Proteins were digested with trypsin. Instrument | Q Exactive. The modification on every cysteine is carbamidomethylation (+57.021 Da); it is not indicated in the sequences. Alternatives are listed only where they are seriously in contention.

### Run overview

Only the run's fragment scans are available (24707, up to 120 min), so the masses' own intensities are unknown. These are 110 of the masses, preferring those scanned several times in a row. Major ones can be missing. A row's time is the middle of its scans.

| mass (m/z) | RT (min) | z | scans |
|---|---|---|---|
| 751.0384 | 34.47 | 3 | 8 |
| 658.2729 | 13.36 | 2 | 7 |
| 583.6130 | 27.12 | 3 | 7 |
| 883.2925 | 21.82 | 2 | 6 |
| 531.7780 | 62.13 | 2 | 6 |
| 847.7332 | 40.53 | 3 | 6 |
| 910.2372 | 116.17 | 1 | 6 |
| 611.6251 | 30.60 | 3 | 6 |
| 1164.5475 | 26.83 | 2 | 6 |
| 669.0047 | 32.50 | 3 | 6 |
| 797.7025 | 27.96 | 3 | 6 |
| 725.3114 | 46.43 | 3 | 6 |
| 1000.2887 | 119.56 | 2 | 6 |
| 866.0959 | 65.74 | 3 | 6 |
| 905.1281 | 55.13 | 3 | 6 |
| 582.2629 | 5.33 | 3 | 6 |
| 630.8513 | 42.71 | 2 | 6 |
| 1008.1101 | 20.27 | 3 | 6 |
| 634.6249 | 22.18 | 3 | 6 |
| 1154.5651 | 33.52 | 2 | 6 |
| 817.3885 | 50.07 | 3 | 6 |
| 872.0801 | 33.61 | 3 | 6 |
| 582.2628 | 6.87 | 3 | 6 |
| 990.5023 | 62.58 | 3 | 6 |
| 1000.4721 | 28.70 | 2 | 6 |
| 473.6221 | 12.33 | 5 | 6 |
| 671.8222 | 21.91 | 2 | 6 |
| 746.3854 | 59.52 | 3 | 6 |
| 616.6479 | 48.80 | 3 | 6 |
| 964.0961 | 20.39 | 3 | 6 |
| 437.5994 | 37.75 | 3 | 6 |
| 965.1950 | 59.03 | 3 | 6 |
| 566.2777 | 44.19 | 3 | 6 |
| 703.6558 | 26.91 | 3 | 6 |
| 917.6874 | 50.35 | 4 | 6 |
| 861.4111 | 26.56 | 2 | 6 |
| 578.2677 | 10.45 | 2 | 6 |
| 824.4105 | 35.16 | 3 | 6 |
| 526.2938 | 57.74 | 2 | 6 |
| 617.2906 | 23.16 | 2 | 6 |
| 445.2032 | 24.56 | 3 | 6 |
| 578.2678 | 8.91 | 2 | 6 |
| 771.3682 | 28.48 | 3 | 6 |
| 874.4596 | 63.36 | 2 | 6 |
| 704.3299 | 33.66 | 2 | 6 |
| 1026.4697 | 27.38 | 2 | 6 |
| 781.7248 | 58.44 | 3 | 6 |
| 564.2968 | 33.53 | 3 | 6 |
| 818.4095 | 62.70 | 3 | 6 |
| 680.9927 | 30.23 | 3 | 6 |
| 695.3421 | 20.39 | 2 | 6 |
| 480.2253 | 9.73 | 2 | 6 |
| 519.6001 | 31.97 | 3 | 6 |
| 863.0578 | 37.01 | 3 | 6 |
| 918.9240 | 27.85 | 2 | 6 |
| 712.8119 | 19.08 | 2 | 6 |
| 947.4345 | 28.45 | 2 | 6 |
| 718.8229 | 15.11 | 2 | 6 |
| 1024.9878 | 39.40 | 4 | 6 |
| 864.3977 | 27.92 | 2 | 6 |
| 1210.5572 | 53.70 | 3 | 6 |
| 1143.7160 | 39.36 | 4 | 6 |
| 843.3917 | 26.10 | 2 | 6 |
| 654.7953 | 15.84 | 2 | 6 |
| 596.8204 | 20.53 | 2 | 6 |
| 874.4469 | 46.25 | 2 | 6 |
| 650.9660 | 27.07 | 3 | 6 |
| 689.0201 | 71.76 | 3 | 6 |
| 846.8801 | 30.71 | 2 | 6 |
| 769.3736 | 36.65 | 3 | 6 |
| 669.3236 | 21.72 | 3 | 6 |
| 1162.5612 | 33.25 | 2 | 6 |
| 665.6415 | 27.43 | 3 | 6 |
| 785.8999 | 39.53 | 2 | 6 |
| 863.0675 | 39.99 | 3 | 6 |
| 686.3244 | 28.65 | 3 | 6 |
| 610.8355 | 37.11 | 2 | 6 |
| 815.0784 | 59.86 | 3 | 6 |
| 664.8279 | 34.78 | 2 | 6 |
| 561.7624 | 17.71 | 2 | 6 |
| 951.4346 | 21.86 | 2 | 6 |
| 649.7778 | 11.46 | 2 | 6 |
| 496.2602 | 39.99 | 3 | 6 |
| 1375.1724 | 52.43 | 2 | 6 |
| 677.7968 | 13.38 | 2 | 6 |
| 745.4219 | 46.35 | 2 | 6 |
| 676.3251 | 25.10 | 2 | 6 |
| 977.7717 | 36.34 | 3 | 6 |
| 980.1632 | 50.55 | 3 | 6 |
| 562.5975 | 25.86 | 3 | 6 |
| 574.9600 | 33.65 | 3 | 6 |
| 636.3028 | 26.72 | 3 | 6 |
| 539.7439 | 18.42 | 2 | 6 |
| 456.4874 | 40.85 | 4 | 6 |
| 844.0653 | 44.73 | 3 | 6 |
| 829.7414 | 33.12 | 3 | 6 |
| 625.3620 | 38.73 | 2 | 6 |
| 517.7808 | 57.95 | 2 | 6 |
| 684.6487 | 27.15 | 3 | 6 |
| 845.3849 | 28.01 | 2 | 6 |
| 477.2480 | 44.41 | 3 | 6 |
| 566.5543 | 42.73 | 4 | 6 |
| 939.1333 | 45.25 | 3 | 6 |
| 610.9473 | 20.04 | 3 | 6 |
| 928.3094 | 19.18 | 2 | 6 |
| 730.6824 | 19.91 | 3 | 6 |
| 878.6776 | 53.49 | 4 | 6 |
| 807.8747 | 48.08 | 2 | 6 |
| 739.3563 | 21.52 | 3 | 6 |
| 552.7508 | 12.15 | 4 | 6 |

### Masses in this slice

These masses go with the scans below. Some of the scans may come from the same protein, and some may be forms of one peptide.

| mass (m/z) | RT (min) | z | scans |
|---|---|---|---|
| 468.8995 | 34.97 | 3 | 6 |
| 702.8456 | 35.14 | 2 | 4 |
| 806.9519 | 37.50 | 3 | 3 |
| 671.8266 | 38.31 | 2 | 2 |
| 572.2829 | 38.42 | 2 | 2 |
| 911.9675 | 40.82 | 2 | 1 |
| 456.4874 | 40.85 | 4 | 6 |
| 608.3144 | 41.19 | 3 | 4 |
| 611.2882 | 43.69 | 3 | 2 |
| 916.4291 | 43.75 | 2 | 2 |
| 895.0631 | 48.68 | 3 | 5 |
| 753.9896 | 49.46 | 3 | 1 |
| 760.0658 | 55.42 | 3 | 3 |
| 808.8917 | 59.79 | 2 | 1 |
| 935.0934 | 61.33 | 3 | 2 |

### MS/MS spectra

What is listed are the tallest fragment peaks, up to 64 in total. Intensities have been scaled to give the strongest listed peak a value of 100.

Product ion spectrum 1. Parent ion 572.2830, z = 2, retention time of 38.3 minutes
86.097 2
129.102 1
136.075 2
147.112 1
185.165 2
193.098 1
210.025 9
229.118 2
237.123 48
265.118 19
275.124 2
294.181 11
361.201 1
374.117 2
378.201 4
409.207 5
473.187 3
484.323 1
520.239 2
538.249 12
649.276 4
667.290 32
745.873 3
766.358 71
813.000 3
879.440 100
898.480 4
Candidates: {"TYIVEEDFK": 0.99}
Fragment assignments: 879.44 is y7, 766.36 is y6, 237.12 is a2, 667.29 is y5, 265.12 is b2, 538.25 is y4, 294.18 is y2, 409.21 is y3, 378.20 is b3, 649.28 is y5-H2O, 473.19 is VEED internal, 136.08 is imm(Y), 520.24 is y4-H2O, 374.12 is EED internal, 229.12 is VE internal, 86.10 is imm(L/I), 147.11 is y1, 129.10 is y1-H2O

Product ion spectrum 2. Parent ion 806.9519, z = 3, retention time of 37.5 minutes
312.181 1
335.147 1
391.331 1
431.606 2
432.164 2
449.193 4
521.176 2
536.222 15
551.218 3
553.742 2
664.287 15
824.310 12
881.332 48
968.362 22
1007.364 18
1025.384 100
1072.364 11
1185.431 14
Candidates: {"FGWCGTSCDYCGSGCQSNCR": 0.99}
Fragment assignments: 1025.38 is y9, 881.33 is y7, 968.36 is y8, 1007.36 is y9-H2O, 536.22 is y4, 664.29 is y5, 1185.43 is y10, 824.31 is y6, 449.19 is y3, 432.16 is y3-NH3, 335.15 is y2

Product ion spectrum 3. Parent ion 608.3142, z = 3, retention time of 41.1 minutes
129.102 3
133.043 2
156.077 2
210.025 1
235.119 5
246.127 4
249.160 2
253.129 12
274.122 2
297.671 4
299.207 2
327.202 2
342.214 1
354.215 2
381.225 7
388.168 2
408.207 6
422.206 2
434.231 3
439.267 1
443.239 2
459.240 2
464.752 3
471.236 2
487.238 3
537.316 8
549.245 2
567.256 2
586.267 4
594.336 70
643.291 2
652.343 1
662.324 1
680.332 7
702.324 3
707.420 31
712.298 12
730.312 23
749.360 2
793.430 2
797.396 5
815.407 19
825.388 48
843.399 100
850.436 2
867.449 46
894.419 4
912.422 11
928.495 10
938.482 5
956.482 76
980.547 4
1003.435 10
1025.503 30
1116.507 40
Candidates: {"LYGHDGSLICIGGVKPH": 0.99}
Fragment assignments: 843.40 is b8, 956.48 is b9, 594.34 is y6, 825.39 is b8-H2O, 867.45 is y8, 1116.51 is b10, 707.42 is y7, 730.31 is b7, 815.41 is a8, 712.30 is b7-H2O, 253.13 is y2, 928.50 is a9, 537.32 is y5, 381.23 is y3, 938.48 is b9-H2O, 235.12 is y2-H2O, 980.55 is y9, 586.27 is b5, 297.67 is y6^2+, 246.13 is IC-CO internal, 702.32 is a7, 434.23 is y8^2+, 156.08 is y1, 249.16 is a2, 643.29 is b6, 443.24 is a4, 274.12 is IC internal, 133.04 is imm(C(cam)), 471.24 is b4, 327.20 is IGGV internal, 422.21 is b8^2+, 388.17 is CIGG internal, 354.22 is y7^2+, 342.21 is GGVK internal

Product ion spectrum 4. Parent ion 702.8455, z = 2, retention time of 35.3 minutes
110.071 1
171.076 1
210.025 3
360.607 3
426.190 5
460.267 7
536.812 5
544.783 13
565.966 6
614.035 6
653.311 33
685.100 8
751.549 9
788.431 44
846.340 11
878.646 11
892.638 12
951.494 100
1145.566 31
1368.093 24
Candidates: {"VCGHYTQVVWR": 0.99}
Fragment assignments: 951.49 is y7, 788.43 is y6, 653.31 is y10^2+, 1145.57 is y9, 544.78 is y8^2+, 846.34 is b7, 460.27 is y3, 110.07 is imm(H)

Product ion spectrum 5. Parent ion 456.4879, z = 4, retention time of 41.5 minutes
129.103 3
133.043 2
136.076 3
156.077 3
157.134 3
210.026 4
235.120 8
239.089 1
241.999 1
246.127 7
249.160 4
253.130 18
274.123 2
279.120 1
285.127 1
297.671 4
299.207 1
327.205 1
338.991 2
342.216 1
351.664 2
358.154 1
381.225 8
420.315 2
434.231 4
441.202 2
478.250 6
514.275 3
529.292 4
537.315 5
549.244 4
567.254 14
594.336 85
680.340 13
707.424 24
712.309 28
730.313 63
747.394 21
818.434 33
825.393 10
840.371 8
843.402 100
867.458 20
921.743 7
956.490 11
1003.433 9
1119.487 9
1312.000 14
The same neutral mass as scan 3, at another charge and at about the same time. Shared peaks include that scan's y2, y3, y5, y6, y6^2+, y7, y8 and y8^2+.
Candidates: {"LYGHDGSLICIGGVKPH": 0.99}
Fragment assignments: 843.40 is b8, 594.34 is y6, 730.31 is b7, 712.31 is b7-H2O, 707.42 is y7, 867.46 is y8, 253.13 is y2, 956.49 is b9, 825.39 is b8-H2O, 235.12 is y2-H2O, 381.23 is y3, 246.13 is IC-CO internal, 537.32 is y5, 297.67 is y6^2+, 249.16 is a2, 434.23 is y8^2+, 136.08 is imm(Y), 156.08 is y1, 133.04 is imm(C(cam)), 274.12 is IC internal, 342.22 is GGVK internal, 358.15 is YGH internal, 327.21 is IGGV internal

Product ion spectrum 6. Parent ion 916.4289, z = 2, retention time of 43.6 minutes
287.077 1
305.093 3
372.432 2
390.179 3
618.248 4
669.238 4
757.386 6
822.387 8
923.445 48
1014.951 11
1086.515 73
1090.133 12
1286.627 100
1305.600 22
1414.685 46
Candidates: {"CSGIQSLYTAASTTTDR": 0.90}
Fragment assignments: 1286.63 is y12, 1086.52 is y10, 923.45 is y9, 1414.69 is y13, 305.09 is b3

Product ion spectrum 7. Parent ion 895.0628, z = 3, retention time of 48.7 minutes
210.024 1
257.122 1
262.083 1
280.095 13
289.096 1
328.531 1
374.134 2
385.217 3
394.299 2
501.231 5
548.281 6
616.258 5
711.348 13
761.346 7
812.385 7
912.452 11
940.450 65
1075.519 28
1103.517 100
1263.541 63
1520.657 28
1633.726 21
Candidates: {"RVEYYTQYCQQLGVDTGDNLTC": 0.90}
Fragment assignments: 1103.52 is b8, 940.45 is b7, 1263.54 is b9, 1075.52 is a8, 711.35 is b5, 280.10 is y2, 912.45 is a7, 812.39 is b6, 548.28 is b4, 385.22 is b3, 262.08 is y2-H2O, 289.10 is CQ internal, 257.12 is QQ internal

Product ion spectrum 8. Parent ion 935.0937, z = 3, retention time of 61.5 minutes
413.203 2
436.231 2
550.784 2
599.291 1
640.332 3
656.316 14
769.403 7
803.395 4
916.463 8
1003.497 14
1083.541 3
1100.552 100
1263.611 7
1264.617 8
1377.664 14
Candidates: {"SSTYTCSNPSLDLNYPSFIGYFNR": 0.90}
Fragment assignments: 1100.55 is y9, 1377.66 is y11, 1003.50 is y8, 656.32 is y5, 1264.62 is y10 isotope, 916.46 is y7, 1263.61 is y10, 769.40 is y6, 803.40 is y13^2+, 1083.54 is y9-NH3, 640.33 is PSLDLN internal, 413.20 is PSLD internal, 436.23 is y3, 550.78 is y9^2+, 599.29 is y4

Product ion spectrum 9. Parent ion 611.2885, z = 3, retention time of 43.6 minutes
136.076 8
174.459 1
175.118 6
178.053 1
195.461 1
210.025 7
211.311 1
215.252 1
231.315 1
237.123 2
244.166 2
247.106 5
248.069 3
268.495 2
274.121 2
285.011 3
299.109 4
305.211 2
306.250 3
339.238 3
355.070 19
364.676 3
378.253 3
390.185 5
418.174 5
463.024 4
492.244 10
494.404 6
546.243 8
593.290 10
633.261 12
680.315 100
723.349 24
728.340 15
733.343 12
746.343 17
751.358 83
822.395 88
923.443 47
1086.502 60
Candidates: {"CSGIQSLYTAASTTTDR": 0.99}
Fragment assignments: 680.32 is y6, 822.40 is y8, 751.36 is y7, 1086.50 is y10, 923.44 is y9, 746.34 is b7, 728.34 is b7-H2O, 633.26 is b6, 733.34 is y7-H2O, 492.24 is y4, 593.29 is y5, 136.08 is imm(Y), 546.24 is b5, 175.12 is y1, 418.17 is b4, 248.07 is b2

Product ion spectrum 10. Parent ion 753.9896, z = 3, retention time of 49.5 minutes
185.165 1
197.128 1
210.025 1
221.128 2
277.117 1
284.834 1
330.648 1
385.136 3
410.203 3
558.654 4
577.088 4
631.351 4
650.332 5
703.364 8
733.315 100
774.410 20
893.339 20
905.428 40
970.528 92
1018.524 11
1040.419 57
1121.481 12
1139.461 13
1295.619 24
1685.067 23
Candidates: {"TFDENADGGLTVFCPGDDAMK": 0.60}
Fragment assignments: 733.32 is y7, 1040.42 is y9, 893.34 is y8, 1121.48 is b11, 385.14 is PGDD internal, 221.13 is a2

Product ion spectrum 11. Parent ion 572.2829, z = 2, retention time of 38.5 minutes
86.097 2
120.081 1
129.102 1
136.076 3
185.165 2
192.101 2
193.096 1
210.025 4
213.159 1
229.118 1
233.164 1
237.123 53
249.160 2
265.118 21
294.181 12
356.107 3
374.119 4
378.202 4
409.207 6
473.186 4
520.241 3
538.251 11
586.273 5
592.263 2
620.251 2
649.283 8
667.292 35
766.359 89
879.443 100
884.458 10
Same precursor as scan 1 and at about the same time. Shared peaks include that scan's b2, b3, y2, y3, y4, y5, y6 and y7.
Candidates: {"TYIVEEDFK": 0.99}
Fragment assignments: 879.44 is y7, 766.36 is y6, 237.12 is a2, 667.29 is y5, 265.12 is b2, 294.18 is y2, 538.25 is y4, 649.28 is y5-H2O, 409.21 is y3, 378.20 is b3, 473.19 is VEED internal, 374.12 is EED internal, 520.24 is y4-H2O, 136.08 is imm(Y), 356.11 is EED-H2O internal, 86.10 is imm(L/I), 185.17 is IV-CO internal, 229.12 is VE internal, 213.16 is IV internal, 120.08 is imm(F), 129.10 is y1-H2O

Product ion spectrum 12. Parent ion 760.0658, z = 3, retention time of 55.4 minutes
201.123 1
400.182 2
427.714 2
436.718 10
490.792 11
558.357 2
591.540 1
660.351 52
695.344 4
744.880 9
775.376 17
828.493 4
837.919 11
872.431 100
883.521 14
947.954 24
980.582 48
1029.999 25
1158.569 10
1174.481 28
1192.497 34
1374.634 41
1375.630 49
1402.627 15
Candidates: {"SIMYIAGYPSNTPPEVLLQGK": 0.60}
Fragment assignments: 980.58 is y9, 883.52 is y8, 490.79 is y9^2+, 558.36 is y5, 201.12 is b2

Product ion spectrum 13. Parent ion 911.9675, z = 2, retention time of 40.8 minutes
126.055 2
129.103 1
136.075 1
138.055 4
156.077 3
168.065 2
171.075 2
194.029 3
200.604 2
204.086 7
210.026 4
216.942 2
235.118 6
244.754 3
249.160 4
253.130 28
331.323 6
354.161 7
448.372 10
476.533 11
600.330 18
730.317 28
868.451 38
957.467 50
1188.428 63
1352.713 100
Same neutral mass as scan 3, at another charge and at about the same time. The peaks in common include scan 3's b7, y1 and y2.
Candidates: {"LYGHDGSLICIGGVKPH": 0.90}
Fragment assignments: 1352.71 is y13, 730.32 is b7, 253.13 is y2, 235.12 is y2-H2O, 249.16 is a2, 156.08 is y1, 136.08 is imm(Y)

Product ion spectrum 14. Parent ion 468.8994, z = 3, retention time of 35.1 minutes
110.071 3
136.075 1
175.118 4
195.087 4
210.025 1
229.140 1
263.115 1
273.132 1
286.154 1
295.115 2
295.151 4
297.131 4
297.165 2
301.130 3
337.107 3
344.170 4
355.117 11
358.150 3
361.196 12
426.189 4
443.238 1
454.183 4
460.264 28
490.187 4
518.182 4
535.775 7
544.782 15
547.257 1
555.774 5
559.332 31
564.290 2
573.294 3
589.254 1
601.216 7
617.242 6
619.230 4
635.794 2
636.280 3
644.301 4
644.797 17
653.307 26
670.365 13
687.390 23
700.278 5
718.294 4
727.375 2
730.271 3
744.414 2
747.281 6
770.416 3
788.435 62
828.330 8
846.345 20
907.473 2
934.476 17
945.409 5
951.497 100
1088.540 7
The same neutral mass as scan 4, in a different charge state and at about the same time. Shared peaks include scan 4's b7, y3, y6, y7, y8^2+ and y10^2+.
Candidates: {"VCGHYTQVVWR": 0.99}
Fragment assignments: 951.50 is y7, 788.44 is y6, 559.33 is y4, 460.26 is y3, 653.31 is y10^2+, 687.39 is y5, 846.35 is b7, 934.48 is y7-NH3, 644.80 is y10-NH3^2+, 544.78 is y8^2+, 670.37 is y5-NH3, 361.20 is y2, 355.12 is CGH internal, 828.33 is b7-H2O, 535.78 is y8-H2O^2+, 617.24 is b5, 945.41 is b8, 700.28 is b6-H2O, 344.17 is y2-NH3, 454.18 is b4, 644.30 is y10-H2O^2+, 518.18 is CGHY internal, 426.19 is a4, 195.09 is GH internal, 175.12 is y1, 718.29 is b6, 573.29 is y9^2+, 358.15 is GHY internal, 110.07 is imm(H), 301.13 is HY internal, 564.29 is y9-H2O^2+, 273.13 is HY-CO internal, 136.08 is imm(Y), 286.15 is VW internal, 589.25 is a5, 443.24 is y3-NH3

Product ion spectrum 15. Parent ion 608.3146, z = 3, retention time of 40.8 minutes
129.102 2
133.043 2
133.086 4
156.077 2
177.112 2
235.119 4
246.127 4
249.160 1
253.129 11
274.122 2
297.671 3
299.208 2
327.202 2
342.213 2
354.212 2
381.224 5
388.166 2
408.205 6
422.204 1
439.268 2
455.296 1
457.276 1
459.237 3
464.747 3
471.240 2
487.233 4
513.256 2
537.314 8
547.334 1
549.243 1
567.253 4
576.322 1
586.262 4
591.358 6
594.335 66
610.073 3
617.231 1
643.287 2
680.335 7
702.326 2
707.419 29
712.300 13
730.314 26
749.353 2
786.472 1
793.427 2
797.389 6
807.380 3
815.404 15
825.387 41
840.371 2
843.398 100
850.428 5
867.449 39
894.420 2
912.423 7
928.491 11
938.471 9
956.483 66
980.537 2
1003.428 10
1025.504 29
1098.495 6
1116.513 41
The same neutral mass as scan 5, in a different charge state. Recurring here: that scan's y1, y2, y3, y5, y6, y6^2+, y7 and y8.
Candidates: {"LYGHDGSLICIGGVKPH": 0.99}
Fragment assignments: 843.40 is b8, 956.48 is b9, 594.34 is y6, 825.39 is b8-H2O, 1116.51 is b10, 867.45 is y8, 707.42 is y7, 730.31 is b7, 815.40 is a8, 712.30 is b7-H2O, 253.13 is y2, 928.49 is a9, 938.47 is b9-H2O, 537.31 is y5, 1098.50 is b10-H2O, 381.22 is y3, 850.43 is y8-NH3, 246.13 is IC-CO internal, 235.12 is y2-H2O, 586.26 is b5, 297.67 is y6^2+, 643.29 is b6, 354.21 is y7^2+, 980.54 is y9, 327.20 is IGGV internal, 274.12 is IC internal, 471.24 is b4, 388.17 is CIGG internal, 342.21 is GGVK internal, 133.04 is imm(C(cam)), 156.08 is y1, 249.16 is a2, 422.20 is b8^2+

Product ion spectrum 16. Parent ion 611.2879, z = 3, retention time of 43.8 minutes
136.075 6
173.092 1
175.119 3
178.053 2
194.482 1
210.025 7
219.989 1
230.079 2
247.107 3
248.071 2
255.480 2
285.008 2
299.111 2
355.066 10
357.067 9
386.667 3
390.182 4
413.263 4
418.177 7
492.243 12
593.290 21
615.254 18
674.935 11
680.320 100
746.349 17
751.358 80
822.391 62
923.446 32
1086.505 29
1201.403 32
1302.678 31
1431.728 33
The same precursor as scan 9 and at about the same time. Recurring here: that scan's y1, y4, y5, y6, y7, y8, y9 and y10.
Candidates: {"CSGIQSLYTAASTTTDR": 0.99}
Fragment assignments: 680.32 is y6, 751.36 is y7, 822.39 is y8, 923.45 is y9, 1086.51 is y10, 593.29 is y5, 615.25 is b6-H2O, 746.35 is b7, 492.24 is y4, 418.18 is b4, 136.08 is imm(Y), 390.18 is a4, 175.12 is y1, 248.07 is b2, 173.09 is TA internal

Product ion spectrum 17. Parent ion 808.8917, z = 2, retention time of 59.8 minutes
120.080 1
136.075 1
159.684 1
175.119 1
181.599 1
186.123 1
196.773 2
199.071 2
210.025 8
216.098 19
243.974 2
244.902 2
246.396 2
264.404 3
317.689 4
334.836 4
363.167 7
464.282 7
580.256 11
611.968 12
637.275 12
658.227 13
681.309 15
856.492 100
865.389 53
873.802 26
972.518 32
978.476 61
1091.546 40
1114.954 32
Candidates: {"SQFYLIDIGSCWK": 0.99}
Fragment assignments: 978.48 is y8, 865.39 is y7, 1091.55 is y9, 216.10 is b2, 637.28 is y5, 580.26 is y4, 363.17 is b3, 199.07 is b2-NH3, 136.08 is imm(Y), 120.08 is imm(F)

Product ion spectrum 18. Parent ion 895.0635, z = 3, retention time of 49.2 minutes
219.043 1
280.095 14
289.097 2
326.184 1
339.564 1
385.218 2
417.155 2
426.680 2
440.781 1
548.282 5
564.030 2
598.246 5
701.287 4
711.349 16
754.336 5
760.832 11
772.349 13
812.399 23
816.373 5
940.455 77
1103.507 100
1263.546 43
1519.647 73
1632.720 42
Same precursor as scan 7. Recurring here: that scan's b3, b4, b5, b6, b7, b8, b9 and y2.
Candidates: {"RVEYYTQYCQQLGVDTGDNLTC": 0.90}
Fragment assignments: 1103.51 is b8, 940.46 is b7, 1519.65 is b11, 1263.55 is b9, 1632.72 is b12, 812.40 is b6, 711.35 is b5, 280.10 is y2, 548.28 is b4, 385.22 is b3, 417.16 is CQQ internal, 289.10 is CQ internal

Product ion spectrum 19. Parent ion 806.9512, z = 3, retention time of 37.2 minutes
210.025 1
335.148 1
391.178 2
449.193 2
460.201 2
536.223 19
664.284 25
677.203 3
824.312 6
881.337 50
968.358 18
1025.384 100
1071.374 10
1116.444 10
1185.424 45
Same precursor as scan 2 and at about the same time. The peaks in common include scan 2's y3, y4, y5, y6, y7, y8, y9 and y10.
Candidates: {"FGWCGTSCDYCGSGCQSNCR": 0.99}
Fragment assignments: 1025.38 is y9, 881.34 is y7, 1185.42 is y10, 664.28 is y5, 536.22 is y4, 968.36 is y8, 1071.37 is b9, 824.31 is y6, 449.19 is y3, 391.18 is b3, 335.15 is y2

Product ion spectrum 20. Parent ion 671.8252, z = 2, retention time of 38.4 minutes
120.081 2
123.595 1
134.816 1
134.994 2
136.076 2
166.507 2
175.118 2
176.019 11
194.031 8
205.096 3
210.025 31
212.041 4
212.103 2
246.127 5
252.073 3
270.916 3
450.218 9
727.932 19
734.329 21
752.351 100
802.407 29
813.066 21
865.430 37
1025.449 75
Candidates: {"FGICLSSSTQSR": 0.90}
Fragment assignments: 752.35 is y7, 1025.45 is y9, 865.43 is y8, 734.33 is y7-H2O, 205.10 is b2, 175.12 is y1, 120.08 is imm(F)

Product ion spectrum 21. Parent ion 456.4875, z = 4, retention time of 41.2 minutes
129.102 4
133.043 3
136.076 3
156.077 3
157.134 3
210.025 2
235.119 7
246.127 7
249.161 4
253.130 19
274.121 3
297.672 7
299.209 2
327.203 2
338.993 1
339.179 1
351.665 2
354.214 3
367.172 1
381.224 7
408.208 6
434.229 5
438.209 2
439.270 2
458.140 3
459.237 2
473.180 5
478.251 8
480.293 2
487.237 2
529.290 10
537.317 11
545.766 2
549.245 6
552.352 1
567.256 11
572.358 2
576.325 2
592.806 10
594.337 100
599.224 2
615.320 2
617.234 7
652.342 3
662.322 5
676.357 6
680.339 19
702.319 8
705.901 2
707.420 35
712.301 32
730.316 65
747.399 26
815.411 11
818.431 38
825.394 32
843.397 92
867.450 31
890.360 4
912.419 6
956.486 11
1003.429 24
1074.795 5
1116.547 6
The same neutral mass as scan 3, at another charge and at about the same time. Recurring here: that scan's y3, y5, y6, y6^2+, y7, y7^2+, y8 and y8^2+.
Candidates: {"LYGHDGSLICIGGVKPH": 0.99}
Fragment assignments: 594.34 is y6, 843.40 is b8, 730.32 is b7, 707.42 is y7, 712.30 is b7-H2O, 825.39 is b8-H2O, 867.45 is y8, 253.13 is y2, 815.41 is a8, 956.49 is b9, 537.32 is y5, 702.32 is a7, 246.13 is IC-CO internal, 297.67 is y6^2+, 235.12 is y2-H2O, 381.22 is y3, 434.23 is y8^2+, 473.18 is YGHD internal, 249.16 is a2, 354.21 is y7^2+, 274.12 is IC internal, 156.08 is y1, 133.04 is imm(C(cam)), 136.08 is imm(Y), 327.20 is IGGV internal, 480.29 is y4

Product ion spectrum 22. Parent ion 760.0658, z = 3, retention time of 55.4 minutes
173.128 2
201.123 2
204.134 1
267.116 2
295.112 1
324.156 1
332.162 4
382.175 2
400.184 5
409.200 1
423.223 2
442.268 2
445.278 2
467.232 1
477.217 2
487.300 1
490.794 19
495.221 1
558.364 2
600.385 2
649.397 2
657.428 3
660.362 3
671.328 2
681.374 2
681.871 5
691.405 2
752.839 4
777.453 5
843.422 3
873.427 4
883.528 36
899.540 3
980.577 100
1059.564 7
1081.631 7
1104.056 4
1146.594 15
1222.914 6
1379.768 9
Candidates: {"SIMYIAGYPSNTPPEVLLQGK": 0.99}
Fragment assignments: 980.58 is y9, 883.53 is y8, 490.79 is y9^2+, 1379.77 is y13, 1081.63 is y10, 400.18 is PSNT internal, 681.87 is y13-NH3^2+, 332.16 is b3, 657.43 is y6, 558.36 is y5, 442.27 is y8^2+, 477.22 is b4-H2O, 681.37 is y13-H2O^2+, 201.12 is b2, 649.40 is PPEVLL internal, 173.13 is a2, 267.12 is MY-CO internal, 423.22 is PPEV internal, 445.28 is y4, 495.22 is b4, 204.13 is y2, 324.16 is PPE internal, 467.23 is a4, 295.11 is MY internal

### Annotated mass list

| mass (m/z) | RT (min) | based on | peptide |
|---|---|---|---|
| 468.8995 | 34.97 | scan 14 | VCGHYTQVVWR |
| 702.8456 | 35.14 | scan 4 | VCGHYTQVVWR |
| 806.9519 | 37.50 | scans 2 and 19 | FGWCGTSCDYCGSGCQSNCR |
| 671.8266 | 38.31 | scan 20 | FGICLSSSTQSR |
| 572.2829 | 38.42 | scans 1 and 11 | TYIVEEDFK |
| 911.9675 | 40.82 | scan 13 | LYGHDGSLICIGGVKPH |
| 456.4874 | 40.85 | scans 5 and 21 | LYGHDGSLICIGGVKPH |
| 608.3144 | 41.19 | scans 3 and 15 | LYGHDGSLICIGGVKPH |
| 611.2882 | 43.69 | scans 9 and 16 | CSGIQSLYTAASTTTDR |
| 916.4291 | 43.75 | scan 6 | CSGIQSLYTAASTTTDR |
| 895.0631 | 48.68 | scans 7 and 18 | RVEYYTQYCQQLGVDTGDNLTC |
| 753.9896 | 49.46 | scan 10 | TFDENADGGLTVFCPGDDAMK (uncertain) |
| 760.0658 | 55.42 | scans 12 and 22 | SIMYIAGYPSNTPPEVLLQGK |
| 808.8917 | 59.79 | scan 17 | SQFYLIDIGSCWK |
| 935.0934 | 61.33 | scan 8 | SSTYTCSNPSLDLNYPSFIGYFNR |